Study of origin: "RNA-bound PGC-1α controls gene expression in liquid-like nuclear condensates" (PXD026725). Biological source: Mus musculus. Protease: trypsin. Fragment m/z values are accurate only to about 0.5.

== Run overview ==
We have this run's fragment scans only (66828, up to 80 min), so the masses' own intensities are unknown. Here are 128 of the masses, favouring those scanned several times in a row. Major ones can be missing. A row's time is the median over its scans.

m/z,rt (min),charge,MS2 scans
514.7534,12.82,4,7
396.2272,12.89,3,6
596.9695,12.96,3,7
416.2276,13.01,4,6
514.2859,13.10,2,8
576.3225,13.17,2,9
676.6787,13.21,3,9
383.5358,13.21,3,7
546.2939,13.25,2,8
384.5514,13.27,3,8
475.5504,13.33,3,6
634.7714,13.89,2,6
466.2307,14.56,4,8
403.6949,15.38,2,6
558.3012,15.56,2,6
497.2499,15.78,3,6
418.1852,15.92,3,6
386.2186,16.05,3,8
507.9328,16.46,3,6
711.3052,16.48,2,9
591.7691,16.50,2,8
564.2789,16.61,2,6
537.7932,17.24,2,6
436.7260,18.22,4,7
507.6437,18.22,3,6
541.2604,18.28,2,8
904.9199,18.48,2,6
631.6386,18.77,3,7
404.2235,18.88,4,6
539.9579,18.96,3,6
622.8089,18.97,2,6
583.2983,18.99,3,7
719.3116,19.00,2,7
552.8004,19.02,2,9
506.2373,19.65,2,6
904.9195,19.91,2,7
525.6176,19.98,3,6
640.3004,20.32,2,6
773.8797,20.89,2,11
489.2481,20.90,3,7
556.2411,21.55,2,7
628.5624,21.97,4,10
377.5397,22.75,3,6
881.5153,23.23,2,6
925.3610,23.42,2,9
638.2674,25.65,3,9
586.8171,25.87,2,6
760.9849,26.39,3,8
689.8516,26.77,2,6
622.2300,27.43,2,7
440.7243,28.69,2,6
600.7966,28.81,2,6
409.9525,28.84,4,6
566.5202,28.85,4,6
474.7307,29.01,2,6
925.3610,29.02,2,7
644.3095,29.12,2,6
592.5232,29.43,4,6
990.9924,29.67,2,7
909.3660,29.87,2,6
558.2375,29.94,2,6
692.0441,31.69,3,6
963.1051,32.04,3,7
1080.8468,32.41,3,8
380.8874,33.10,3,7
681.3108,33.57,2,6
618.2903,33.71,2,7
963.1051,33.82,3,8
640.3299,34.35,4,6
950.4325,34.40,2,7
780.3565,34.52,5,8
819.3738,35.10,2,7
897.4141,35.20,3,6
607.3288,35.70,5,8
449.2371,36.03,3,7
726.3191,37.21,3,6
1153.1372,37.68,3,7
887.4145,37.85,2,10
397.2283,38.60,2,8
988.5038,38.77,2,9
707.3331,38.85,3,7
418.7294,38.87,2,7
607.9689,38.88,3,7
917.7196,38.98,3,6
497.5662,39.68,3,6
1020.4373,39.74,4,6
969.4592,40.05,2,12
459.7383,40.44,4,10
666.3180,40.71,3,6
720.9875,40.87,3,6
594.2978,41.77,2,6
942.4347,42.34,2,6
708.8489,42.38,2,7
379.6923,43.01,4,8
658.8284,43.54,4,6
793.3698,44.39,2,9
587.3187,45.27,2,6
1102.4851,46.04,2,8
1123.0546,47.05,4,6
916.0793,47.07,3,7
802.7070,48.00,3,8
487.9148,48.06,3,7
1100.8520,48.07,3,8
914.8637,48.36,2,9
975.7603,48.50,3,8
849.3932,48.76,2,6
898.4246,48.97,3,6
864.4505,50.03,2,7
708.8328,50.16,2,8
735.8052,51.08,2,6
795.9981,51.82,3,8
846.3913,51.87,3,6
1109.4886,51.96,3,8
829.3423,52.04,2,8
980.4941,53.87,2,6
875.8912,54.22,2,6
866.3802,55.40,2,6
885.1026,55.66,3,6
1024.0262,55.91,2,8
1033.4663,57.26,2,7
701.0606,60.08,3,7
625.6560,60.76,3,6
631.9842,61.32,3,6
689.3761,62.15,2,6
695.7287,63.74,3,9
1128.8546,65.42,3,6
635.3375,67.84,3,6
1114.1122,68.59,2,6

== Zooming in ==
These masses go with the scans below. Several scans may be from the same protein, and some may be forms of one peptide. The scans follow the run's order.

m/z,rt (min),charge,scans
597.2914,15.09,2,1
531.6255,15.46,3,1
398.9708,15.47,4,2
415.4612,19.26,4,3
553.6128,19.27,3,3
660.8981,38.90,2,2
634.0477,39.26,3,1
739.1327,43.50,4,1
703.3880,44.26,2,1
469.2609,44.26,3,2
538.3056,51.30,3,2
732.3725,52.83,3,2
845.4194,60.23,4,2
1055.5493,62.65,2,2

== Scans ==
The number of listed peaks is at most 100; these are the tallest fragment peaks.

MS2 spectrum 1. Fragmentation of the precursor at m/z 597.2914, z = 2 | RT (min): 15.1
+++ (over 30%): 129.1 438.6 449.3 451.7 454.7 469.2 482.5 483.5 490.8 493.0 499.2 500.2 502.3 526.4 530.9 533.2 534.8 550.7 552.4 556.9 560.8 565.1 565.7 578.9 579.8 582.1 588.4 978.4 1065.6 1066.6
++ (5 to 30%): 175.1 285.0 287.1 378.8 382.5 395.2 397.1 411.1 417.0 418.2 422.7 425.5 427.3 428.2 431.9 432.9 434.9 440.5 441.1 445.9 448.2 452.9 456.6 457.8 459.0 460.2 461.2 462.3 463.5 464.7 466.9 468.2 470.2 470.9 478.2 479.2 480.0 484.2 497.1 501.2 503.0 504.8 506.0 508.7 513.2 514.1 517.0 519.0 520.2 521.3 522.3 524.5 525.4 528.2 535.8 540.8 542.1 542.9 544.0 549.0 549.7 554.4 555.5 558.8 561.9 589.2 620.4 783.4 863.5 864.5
Top candidate: KSDNEATVSSR (prob. 90%)
From: 5'-3' exoribonuclease 1 (Xrn1, P97789)
Peak labels:
m/z 175.1: y1
m/z 427.3: b4-H2O
m/z 448.2: y4
m/z 533.2: y10++
m/z 588.4: prec-H2O++
m/z 620.4: y6
m/z 863.5: y8
m/z 978.4: y9
m/z 1065.6: y10
m/z 1066.6: y10 13C

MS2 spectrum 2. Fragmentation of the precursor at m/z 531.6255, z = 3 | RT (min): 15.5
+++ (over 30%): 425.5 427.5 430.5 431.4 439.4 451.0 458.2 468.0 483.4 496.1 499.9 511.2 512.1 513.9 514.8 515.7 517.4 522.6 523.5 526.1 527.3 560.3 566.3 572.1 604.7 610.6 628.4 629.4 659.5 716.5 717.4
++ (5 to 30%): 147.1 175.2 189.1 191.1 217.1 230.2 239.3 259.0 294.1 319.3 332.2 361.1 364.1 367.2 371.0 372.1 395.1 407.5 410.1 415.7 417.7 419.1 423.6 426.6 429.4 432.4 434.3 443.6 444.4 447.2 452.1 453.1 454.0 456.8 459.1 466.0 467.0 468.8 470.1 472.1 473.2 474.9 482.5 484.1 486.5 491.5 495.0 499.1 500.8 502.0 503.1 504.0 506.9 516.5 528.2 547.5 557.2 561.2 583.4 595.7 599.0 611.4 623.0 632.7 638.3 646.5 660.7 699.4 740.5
Top candidate: VRQKVEHGVEGAQR (prob. 99%)
From: Junctophilin-2 (Jph2, Q9ET78)
Peak labels:
m/z 175.2: y1
m/z 427.5: y8++
m/z 431.4: y4
m/z 439.4: b7++
m/z 468.0: b8++
m/z 517.4: b9++
m/z 526.1: prec-H2O+++
m/z 560.3: y5
m/z 561.2: y5 13C
m/z 610.6: b11++
m/z 659.5: y6
m/z 660.7: y6 13C
m/z 716.5: y7
m/z 717.4: y7 13C
m/z 740.5: b6

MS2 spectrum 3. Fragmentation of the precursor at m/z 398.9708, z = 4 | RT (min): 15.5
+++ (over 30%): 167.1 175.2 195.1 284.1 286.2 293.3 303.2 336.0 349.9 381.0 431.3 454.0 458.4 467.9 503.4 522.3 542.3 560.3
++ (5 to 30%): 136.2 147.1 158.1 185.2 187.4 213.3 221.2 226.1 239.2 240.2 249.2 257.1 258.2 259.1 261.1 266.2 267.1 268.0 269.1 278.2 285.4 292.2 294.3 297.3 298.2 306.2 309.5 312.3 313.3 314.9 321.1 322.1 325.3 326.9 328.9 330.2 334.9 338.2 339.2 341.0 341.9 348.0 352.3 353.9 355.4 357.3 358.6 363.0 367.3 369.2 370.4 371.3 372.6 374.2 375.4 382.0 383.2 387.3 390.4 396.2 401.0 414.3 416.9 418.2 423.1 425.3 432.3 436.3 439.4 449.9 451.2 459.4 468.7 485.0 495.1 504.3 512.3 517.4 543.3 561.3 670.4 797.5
Same neutral mass as scan 2, at another charge and at about the same time. The peaks in common include that scan's b7++, b8++, b9++, y1, y4 and y5.
Top candidate: VRQKVEHGVEGAQR (prob. 99%)
From: Junctophilin-2 (Jph2, Q9ET78)
Peak labels:
m/z 175.2: y1
m/z 293.3: b7+++
m/z 303.2: y2
m/z 374.2: y3
m/z 431.3: y4
m/z 432.3: y4 13C
m/z 439.4: b7++
m/z 467.9: b8++
m/z 512.3: b4
m/z 517.4: b9++
m/z 560.3: y5
m/z 561.3: y5 13C

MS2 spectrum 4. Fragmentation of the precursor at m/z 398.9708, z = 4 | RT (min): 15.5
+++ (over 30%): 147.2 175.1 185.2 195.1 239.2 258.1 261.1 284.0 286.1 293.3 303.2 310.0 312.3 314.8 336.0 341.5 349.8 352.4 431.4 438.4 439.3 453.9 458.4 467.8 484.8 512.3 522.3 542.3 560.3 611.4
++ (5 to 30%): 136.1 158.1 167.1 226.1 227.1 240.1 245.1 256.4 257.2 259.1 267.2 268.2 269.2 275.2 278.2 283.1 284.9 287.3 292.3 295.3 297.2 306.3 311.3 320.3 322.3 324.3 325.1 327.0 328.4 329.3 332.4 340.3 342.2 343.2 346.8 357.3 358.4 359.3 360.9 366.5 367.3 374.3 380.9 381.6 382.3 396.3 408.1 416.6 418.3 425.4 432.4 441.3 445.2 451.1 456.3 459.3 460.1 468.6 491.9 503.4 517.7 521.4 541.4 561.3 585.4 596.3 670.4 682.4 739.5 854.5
The same precursor as scan 3 and at about the same time. The peaks in common include that scan's b4, b8++, y1, y2, y3, y4 and y5.
Top candidate: VRQKVEHGVEGAQR (prob. 99%)
From: Junctophilin-2 (Jph2, Q9ET78)
Peak labels:
m/z 175.1: y1
m/z 303.2: y2
m/z 357.3: y3-NH3
m/z 374.3: y3
m/z 431.4: y4
m/z 432.4: y4 13C
m/z 467.8: b8++
m/z 491.9: y9++
m/z 512.3: b4
m/z 541.4: y10++
m/z 560.3: y5
m/z 561.3: y5 13C
m/z 611.4: b5

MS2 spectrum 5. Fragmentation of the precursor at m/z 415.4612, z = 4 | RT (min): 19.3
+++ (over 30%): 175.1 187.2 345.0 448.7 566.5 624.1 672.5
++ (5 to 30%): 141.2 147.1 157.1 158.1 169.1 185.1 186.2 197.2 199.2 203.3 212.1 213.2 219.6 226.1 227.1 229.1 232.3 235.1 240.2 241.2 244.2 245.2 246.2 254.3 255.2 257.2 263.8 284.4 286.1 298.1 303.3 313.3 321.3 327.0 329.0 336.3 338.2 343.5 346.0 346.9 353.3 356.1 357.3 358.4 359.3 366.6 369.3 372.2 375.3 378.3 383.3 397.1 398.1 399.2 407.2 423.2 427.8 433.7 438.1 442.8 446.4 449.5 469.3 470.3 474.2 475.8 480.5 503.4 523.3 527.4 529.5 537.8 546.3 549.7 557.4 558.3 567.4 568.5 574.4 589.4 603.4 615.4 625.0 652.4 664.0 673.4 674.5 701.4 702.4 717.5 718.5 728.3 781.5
Top candidate: TTLPDGHREEGKYR (prob. 99%)
From: Junctophilin-2 (Jph2, Q9ET78)
Peak labels:
m/z 157.1: y1-H2O
m/z 175.1: y1
m/z 185.1: b2-H2O
m/z 298.1: b3-H2O
m/z 338.2: y2
m/z 448.7: y11+++
m/z 469.3: y7++
m/z 523.3: y4
m/z 537.8: y8++
m/z 566.5: y9++
m/z 624.1: y10++
m/z 652.4: y5
m/z 672.5: y11++
m/z 781.5: y6

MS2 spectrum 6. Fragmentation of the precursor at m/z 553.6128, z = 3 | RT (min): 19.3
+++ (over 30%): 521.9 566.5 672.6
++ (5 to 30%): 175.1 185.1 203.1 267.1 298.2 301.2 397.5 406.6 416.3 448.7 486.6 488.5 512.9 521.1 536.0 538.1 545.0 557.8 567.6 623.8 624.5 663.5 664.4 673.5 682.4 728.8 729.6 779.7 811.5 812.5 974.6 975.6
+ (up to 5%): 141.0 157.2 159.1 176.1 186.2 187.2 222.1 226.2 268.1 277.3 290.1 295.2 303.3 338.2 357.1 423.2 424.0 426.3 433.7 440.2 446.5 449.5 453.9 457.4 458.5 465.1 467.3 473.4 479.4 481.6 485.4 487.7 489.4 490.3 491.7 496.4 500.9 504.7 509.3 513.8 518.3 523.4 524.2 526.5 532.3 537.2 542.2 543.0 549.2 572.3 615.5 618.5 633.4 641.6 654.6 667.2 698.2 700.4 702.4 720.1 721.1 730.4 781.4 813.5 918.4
The same neutral mass as scan 5, in a different charge state and at about the same time. Shared peaks include scan 5's y1, y2, y4, y6, y9++, y10++, y11++ and y11+++.
Top candidate: TTLPDGHREEGKYR (prob. 99%)
From: Junctophilin-2 (Jph2, Q9ET78)
Peak labels:
m/z 175.1: y1
m/z 185.1: b2-H2O
m/z 203.1: b2
m/z 338.2: y2
m/z 448.7: y11+++
m/z 523.4: y4
m/z 566.5: y9++
m/z 623.8: y10++
m/z 663.5: y11-H2O++
m/z 672.6: y11++
m/z 728.8: y12++
m/z 779.7: y13++
m/z 781.4: y6

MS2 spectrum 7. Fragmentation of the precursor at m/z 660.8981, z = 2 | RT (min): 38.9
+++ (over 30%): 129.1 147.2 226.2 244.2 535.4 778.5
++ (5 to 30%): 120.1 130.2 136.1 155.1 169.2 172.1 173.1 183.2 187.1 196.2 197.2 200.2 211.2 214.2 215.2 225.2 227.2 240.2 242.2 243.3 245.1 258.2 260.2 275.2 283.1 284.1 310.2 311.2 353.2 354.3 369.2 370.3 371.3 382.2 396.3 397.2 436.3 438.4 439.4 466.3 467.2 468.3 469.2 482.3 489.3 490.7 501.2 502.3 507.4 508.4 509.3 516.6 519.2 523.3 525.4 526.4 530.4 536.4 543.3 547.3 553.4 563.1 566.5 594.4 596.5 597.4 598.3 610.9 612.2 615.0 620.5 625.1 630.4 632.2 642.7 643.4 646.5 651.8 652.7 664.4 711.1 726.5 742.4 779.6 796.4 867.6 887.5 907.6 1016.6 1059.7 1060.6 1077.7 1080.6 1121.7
Top candidate: QATLEPKPIVPK (prob. 99%)
From: Junctophilin-2 (Jph2, Q9ET78)
Peak labels:
m/z 129.1: y1-H2O
m/z 147.2: y1
m/z 172.1: a2
m/z 183.2: b2-NH3
m/z 200.2: b2
m/z 226.2: y2-H2O
m/z 244.2: y2
m/z 283.1: b3-H2O
m/z 396.3: b4-H2O
m/z 397.2: b4-NH3
m/z 525.4: b5-H2O
m/z 535.4: y5-H2O
m/z 543.3: b5
m/z 553.4: y5
m/z 651.8: prec-H2O++
m/z 778.5: y7
m/z 779.6: y7 13C
m/z 907.6: y8
m/z 1059.7: b10-H2O
m/z 1060.6: b10-NH3
m/z 1077.7: b10
m/z 1121.7: y10

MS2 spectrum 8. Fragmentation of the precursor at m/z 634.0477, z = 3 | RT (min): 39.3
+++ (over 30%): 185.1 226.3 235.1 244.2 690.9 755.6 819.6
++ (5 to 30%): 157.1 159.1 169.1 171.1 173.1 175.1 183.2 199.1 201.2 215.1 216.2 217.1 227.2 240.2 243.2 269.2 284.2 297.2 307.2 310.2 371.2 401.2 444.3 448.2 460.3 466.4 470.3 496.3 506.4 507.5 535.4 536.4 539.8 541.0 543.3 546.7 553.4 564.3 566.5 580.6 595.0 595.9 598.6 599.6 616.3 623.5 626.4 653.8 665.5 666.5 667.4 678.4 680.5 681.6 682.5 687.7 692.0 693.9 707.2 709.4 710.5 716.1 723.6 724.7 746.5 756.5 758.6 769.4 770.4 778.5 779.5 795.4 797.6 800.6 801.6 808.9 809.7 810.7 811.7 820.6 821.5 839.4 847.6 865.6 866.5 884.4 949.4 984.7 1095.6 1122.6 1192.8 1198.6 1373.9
Relative to scan 7, this peptide measures about 579.34 Da heavier. Shared peaks include that scan's y2, y5 and y7. Shifted by that mass: scan 7's b5 to 1122.6 (b11 here).
Top candidate: SPVPAKQATLEPKPIVPK (prob. 99%)
From: Junctophilin-2 (Jph2, Q9ET78)
Peak labels:
m/z 157.1: a2
m/z 185.1: b2
m/z 226.3: y2-H2O
m/z 244.2: y2
m/z 284.2: b3
m/z 553.4: y5
m/z 778.5: y7
m/z 1122.6: b11
m/z 1192.8: y11

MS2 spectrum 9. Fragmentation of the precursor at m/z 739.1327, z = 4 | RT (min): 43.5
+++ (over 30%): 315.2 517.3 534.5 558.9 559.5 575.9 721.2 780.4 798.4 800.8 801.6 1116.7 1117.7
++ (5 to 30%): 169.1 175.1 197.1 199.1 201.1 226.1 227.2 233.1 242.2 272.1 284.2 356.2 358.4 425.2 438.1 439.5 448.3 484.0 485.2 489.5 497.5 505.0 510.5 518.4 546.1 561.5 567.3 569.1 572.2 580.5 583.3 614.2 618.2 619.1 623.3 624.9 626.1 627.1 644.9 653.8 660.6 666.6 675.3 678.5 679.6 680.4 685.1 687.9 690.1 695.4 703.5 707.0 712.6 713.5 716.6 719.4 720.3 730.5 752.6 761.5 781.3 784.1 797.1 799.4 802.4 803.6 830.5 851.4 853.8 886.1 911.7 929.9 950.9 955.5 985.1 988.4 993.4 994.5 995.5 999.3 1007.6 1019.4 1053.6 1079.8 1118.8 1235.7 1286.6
Top candidate: RSDSAPPSPVSATVPEEEPPAPRSPVPAK selected as M+1 (prob. 99%)
From: Junctophilin-2 (Jph2, Q9ET78)
Peak labels:
m/z 201.1: y2-NH3
m/z 227.2: b2-NH3
m/z 315.2: y3
m/z 356.2: b7++
m/z 448.3: b9++
m/z 510.5: y10++
m/z 517.3: b5
m/z 518.4: b5 13C
m/z 534.5: y15+++
m/z 558.9: y11++
m/z 752.6: y14++
m/z 780.4: b8-H2O or y23+++
m/z 798.4: b8
m/z 799.4: b8 13C
m/z 800.8: y15++
m/z 851.4: y8
m/z 994.5: b10
m/z 995.5: b10 13C
m/z 1053.6: a11
m/z 1116.7: y11
m/z 1117.7: y11 13C
m/z 1235.7: b13-H2O

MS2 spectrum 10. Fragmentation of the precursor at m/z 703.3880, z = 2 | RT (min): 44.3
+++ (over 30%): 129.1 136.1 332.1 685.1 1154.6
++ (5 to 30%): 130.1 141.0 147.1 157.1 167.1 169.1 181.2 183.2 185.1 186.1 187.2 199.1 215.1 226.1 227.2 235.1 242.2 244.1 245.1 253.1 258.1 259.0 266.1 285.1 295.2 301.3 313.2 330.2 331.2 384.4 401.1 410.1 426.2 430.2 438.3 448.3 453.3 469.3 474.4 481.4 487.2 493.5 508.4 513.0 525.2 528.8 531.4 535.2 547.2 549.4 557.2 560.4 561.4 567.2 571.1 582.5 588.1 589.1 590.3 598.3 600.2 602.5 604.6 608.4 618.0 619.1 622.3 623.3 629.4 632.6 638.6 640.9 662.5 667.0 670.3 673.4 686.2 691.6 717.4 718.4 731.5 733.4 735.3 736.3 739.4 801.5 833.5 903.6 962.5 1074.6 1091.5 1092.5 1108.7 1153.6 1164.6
Top candidate: KLAVNFSVSKPSE (prob. 90%)
From: 5'-3' exoribonuclease 1 (Xrn1, P97789)
Peak labels:
m/z 235.1: y2
m/z 242.2: b2
m/z 285.1: a3
m/z 295.2: b3-H2O
m/z 313.2: b3
m/z 332.1: y3
m/z 384.4: a4
m/z 508.4: b5-H2O
m/z 547.2: y5
m/z 673.4: b6
m/z 733.4: y7
m/z 1074.6: b10
m/z 1153.6: b11-H2O
m/z 1154.6: b11-NH3
m/z 1164.6: y11

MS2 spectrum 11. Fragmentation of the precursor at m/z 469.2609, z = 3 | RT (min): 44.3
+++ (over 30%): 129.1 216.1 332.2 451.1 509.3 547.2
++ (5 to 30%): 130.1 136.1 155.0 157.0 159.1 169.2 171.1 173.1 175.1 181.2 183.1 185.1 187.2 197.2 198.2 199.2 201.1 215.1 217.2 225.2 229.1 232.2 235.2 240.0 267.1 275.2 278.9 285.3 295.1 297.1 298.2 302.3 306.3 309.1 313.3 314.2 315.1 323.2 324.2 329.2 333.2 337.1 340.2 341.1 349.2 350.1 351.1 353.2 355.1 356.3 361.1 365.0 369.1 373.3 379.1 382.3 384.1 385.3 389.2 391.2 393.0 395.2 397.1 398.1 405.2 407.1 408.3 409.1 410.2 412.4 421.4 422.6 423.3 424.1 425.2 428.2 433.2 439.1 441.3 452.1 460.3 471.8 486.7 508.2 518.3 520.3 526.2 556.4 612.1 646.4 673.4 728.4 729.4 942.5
The same neutral mass as scan 10, in a different charge state and at about the same time. Shared peaks include scan 10's b3, b6, y2 and y3.
Top candidate: KLAVNFSVSKPSE (prob. 99%)
From: 5'-3' exoribonuclease 1 (Xrn1, P97789)
Peak labels:
m/z 225.2: b2-NH3
m/z 235.2: y2
m/z 285.3: a3
m/z 313.3: b3
m/z 332.2: y3
m/z 412.4: b4
m/z 460.3: y4
m/z 509.3: b5-NH3
m/z 547.2: y5 or y10++
m/z 646.4: y6
m/z 673.4: b6

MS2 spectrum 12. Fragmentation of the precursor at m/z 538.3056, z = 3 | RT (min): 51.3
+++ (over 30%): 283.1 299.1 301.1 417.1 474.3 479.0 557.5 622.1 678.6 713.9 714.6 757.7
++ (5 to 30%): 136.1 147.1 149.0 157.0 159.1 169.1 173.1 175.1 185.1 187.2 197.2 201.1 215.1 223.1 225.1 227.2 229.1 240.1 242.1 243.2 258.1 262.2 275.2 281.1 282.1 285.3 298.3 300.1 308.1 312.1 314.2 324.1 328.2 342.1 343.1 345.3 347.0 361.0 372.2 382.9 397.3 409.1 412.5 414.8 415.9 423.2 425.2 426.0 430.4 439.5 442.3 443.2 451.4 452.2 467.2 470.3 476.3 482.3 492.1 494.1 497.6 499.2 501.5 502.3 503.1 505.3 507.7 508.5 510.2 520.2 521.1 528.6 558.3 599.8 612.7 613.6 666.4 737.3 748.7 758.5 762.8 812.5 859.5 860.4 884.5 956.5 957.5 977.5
Top candidate: VSALEVLPDRVATSR (prob. 99%)
From: Spindlin-1 (Spin1, Q61142)
Peak labels:
m/z 159.1: a2
m/z 169.1: b2-H2O
m/z 175.1: y1
m/z 187.2: b2
m/z 240.1: b3-H2O
m/z 258.1: b3
m/z 262.2: y2
m/z 345.3: y6++ or y3-H2O
m/z 442.3: y8-H2O++
m/z 451.4: y8++
m/z 482.3: b5-H2O
m/z 507.7: y9++
m/z 557.5: y10++
m/z 622.1: y11++
m/z 678.6: y12++
m/z 713.9: y13++
m/z 757.7: y14++

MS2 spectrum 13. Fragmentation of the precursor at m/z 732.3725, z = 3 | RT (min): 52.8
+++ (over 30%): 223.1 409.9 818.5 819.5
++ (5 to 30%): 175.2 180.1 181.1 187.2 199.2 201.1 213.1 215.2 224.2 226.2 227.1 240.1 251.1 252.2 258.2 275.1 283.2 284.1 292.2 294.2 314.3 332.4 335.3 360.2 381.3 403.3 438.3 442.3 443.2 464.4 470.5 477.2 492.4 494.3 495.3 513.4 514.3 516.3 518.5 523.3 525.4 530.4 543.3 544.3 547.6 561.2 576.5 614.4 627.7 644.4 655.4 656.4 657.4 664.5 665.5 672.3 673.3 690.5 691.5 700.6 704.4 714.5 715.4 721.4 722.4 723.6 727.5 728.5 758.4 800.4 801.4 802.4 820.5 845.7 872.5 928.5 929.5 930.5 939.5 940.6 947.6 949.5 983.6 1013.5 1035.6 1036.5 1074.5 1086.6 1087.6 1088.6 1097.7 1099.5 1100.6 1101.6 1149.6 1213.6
Top candidate: TLAKELAPDFYQPGPEYQK (prob. 99%)
From: Junctophilin-2 (Jph2, Q9ET78)
Peak labels:
m/z 187.2: a2
m/z 215.2: b2
m/z 275.1: y2
m/z 409.9: y7++
m/z 438.3: y3
m/z 470.5: b9++
m/z 525.4: b5-H2O
m/z 543.3: b5
m/z 656.4: b6
m/z 664.5: y5
m/z 665.5: y5 13C
m/z 704.4: y6-NH3
m/z 721.4: y6
m/z 722.4: y6 13C
m/z 727.5: b7
m/z 728.5: b7 13C
m/z 800.4: y7-H2O
m/z 801.4: y7-NH3
m/z 818.5: y7
m/z 819.5: y7 13C
m/z 928.5: y8-H2O
m/z 929.5: y8-NH3
m/z 930.5: y8-NH3 13C
m/z 939.5: b9
m/z 940.6: b9 13C
m/z 1086.6: b10
m/z 1087.6: b10 13C

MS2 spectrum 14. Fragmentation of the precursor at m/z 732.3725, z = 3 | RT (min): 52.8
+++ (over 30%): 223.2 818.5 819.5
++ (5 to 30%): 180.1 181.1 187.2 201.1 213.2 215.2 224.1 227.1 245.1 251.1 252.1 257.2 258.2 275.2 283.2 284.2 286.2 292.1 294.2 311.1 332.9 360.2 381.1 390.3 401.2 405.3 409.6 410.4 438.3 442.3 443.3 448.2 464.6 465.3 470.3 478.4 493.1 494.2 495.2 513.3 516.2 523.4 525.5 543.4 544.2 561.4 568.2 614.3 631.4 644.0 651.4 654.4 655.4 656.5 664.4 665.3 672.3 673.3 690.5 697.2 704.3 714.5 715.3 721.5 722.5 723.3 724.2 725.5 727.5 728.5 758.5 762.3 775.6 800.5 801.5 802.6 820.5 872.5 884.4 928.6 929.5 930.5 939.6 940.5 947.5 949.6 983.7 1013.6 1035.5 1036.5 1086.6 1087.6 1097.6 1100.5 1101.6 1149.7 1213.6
Same precursor as scan 13 and at about the same time. Shared peaks include scan 13's b9, b9++, b10, y2, y3, y5, y6 and y7.
Top candidate: TLAKELAPDFYQPGPEYQK (prob. 99%)
From: Junctophilin-2 (Jph2, Q9ET78)
Peak labels:
m/z 187.2: a2
m/z 215.2: b2
m/z 257.2: y2-H2O
m/z 258.2: y2-NH3 or a3
m/z 275.2: y2
m/z 284.2: y4++
m/z 286.2: b3
m/z 438.3: y3
m/z 470.3: b9++
m/z 543.4: b5
m/z 656.5: b6
m/z 664.4: y5
m/z 665.3: y5 13C
m/z 721.5: y6
m/z 727.5: b7
m/z 728.5: b7 13C
m/z 800.5: y7-H2O
m/z 801.5: y7-NH3
m/z 818.5: y7
m/z 819.5: y7 13C
m/z 928.6: y8-H2O
m/z 929.5: y8-NH3
m/z 930.5: y8-NH3 13C
m/z 939.6: b9
m/z 940.5: b9 13C
m/z 1086.6: b10
m/z 1087.6: b10 13C

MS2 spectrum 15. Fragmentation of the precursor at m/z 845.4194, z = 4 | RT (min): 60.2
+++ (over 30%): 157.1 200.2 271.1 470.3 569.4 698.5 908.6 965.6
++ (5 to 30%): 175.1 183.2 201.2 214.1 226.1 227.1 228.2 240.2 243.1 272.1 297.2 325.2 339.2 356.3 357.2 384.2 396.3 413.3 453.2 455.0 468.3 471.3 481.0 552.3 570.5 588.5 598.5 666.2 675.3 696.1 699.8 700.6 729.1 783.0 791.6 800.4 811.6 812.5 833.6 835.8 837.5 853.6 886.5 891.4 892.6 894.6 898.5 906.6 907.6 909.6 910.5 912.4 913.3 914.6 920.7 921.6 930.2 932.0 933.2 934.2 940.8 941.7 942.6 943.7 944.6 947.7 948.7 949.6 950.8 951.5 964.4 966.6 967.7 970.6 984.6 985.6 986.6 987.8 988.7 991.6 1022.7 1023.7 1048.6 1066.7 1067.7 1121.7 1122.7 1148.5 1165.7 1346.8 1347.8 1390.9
Top candidate: no confident match

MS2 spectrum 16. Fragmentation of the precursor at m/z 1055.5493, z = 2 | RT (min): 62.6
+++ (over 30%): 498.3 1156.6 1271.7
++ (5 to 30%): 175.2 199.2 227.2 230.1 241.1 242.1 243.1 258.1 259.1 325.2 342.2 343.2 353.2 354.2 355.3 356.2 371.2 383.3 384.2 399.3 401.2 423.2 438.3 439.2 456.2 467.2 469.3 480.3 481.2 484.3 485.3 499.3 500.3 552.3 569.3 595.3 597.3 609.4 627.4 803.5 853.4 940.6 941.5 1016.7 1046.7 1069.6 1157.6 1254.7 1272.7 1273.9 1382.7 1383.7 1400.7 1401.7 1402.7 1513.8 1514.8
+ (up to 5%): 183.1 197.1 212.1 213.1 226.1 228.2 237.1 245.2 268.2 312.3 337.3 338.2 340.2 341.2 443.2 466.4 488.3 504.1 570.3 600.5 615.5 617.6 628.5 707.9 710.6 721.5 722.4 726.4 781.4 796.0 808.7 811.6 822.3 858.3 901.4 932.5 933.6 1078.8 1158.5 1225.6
Top candidate: LLQEILEN(+0.98)SESLLEPPER (prob. 95%)
From: Junctophilin-2 (Jph2, Q9ET78)
Peak labels:
m/z 175.2: y1
m/z 199.2: a2
m/z 227.2: b2
m/z 337.3: b3-H2O
m/z 355.3: b3
m/z 383.3: y3-H2O
m/z 384.2: y3-NH3
m/z 401.2: y3
m/z 466.4: b4-H2O
m/z 467.2: b4-NH3
m/z 480.3: y4-H2O
m/z 481.2: y4-NH3
m/z 484.3: b4
m/z 485.3: b4 13C
m/z 498.3: y4
m/z 499.3: y4 13C
m/z 569.3: a5
m/z 597.3: b5
m/z 609.4: y5-H2O
m/z 627.4: y5
m/z 628.5: y5 13C
m/z 710.6: b6
m/z 811.6: a7
m/z 940.6: y8
m/z 1069.6: y9
m/z 1156.6: y10
m/z 1157.6: y10 13C
m/z 1254.7: y11-NH3
m/z 1271.7: y11
m/z 1272.7: y11 13C
m/z 1382.7: y12-H2O
m/z 1400.7: y12
m/z 1401.7: y12 13C
m/z 1513.8: y13
m/z 1514.8: y13 13C

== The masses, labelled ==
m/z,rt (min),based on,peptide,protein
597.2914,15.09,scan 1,KSDNEATVSSR,Xrn1
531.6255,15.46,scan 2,VRQKVEHGVEGAQR,Jph2
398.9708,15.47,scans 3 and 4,VRQKVEHGVEGAQR,Jph2
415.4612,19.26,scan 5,TTLPDGHREEGKYR,Jph2
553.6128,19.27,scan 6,TTLPDGHREEGKYR,Jph2
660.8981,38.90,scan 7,QATLEPKPIVPK,Jph2
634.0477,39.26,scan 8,SPVPAKQATLEPKPIVPK,Jph2
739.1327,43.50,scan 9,RSDSAPPSPVSATVPEEEPPAPRSPVPAK selected as M+1,Jph2
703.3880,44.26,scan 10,KLAVNFSVSKPSE,Xrn1
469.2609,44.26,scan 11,KLAVNFSVSKPSE,Xrn1
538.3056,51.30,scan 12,VSALEVLPDRVATSR,Spin1
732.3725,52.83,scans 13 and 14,TLAKELAPDFYQPGPEYQK,Jph2
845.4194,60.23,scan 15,unassigned,-
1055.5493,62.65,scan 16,LLQEILEN(+0.98)SESLLEPPER,Jph2

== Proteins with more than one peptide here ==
- Scans 1, 10 and 11: 2 peptides of 5'-3' exoribonuclease 1 (Xrn1, P97789). These scans cover residues 1414-1424 and 1707-1719 of its 1719 residues.
- Scans 2, 3, 4, 5, 6, 7, 8, 9, 13, 14 and 16: 7 peptides of Junctophilin-2 (Jph2, Q9ET78). These scans cover residues 323-336, 356-369, 411-429, 432-449 and 590-630 of its 696 residues.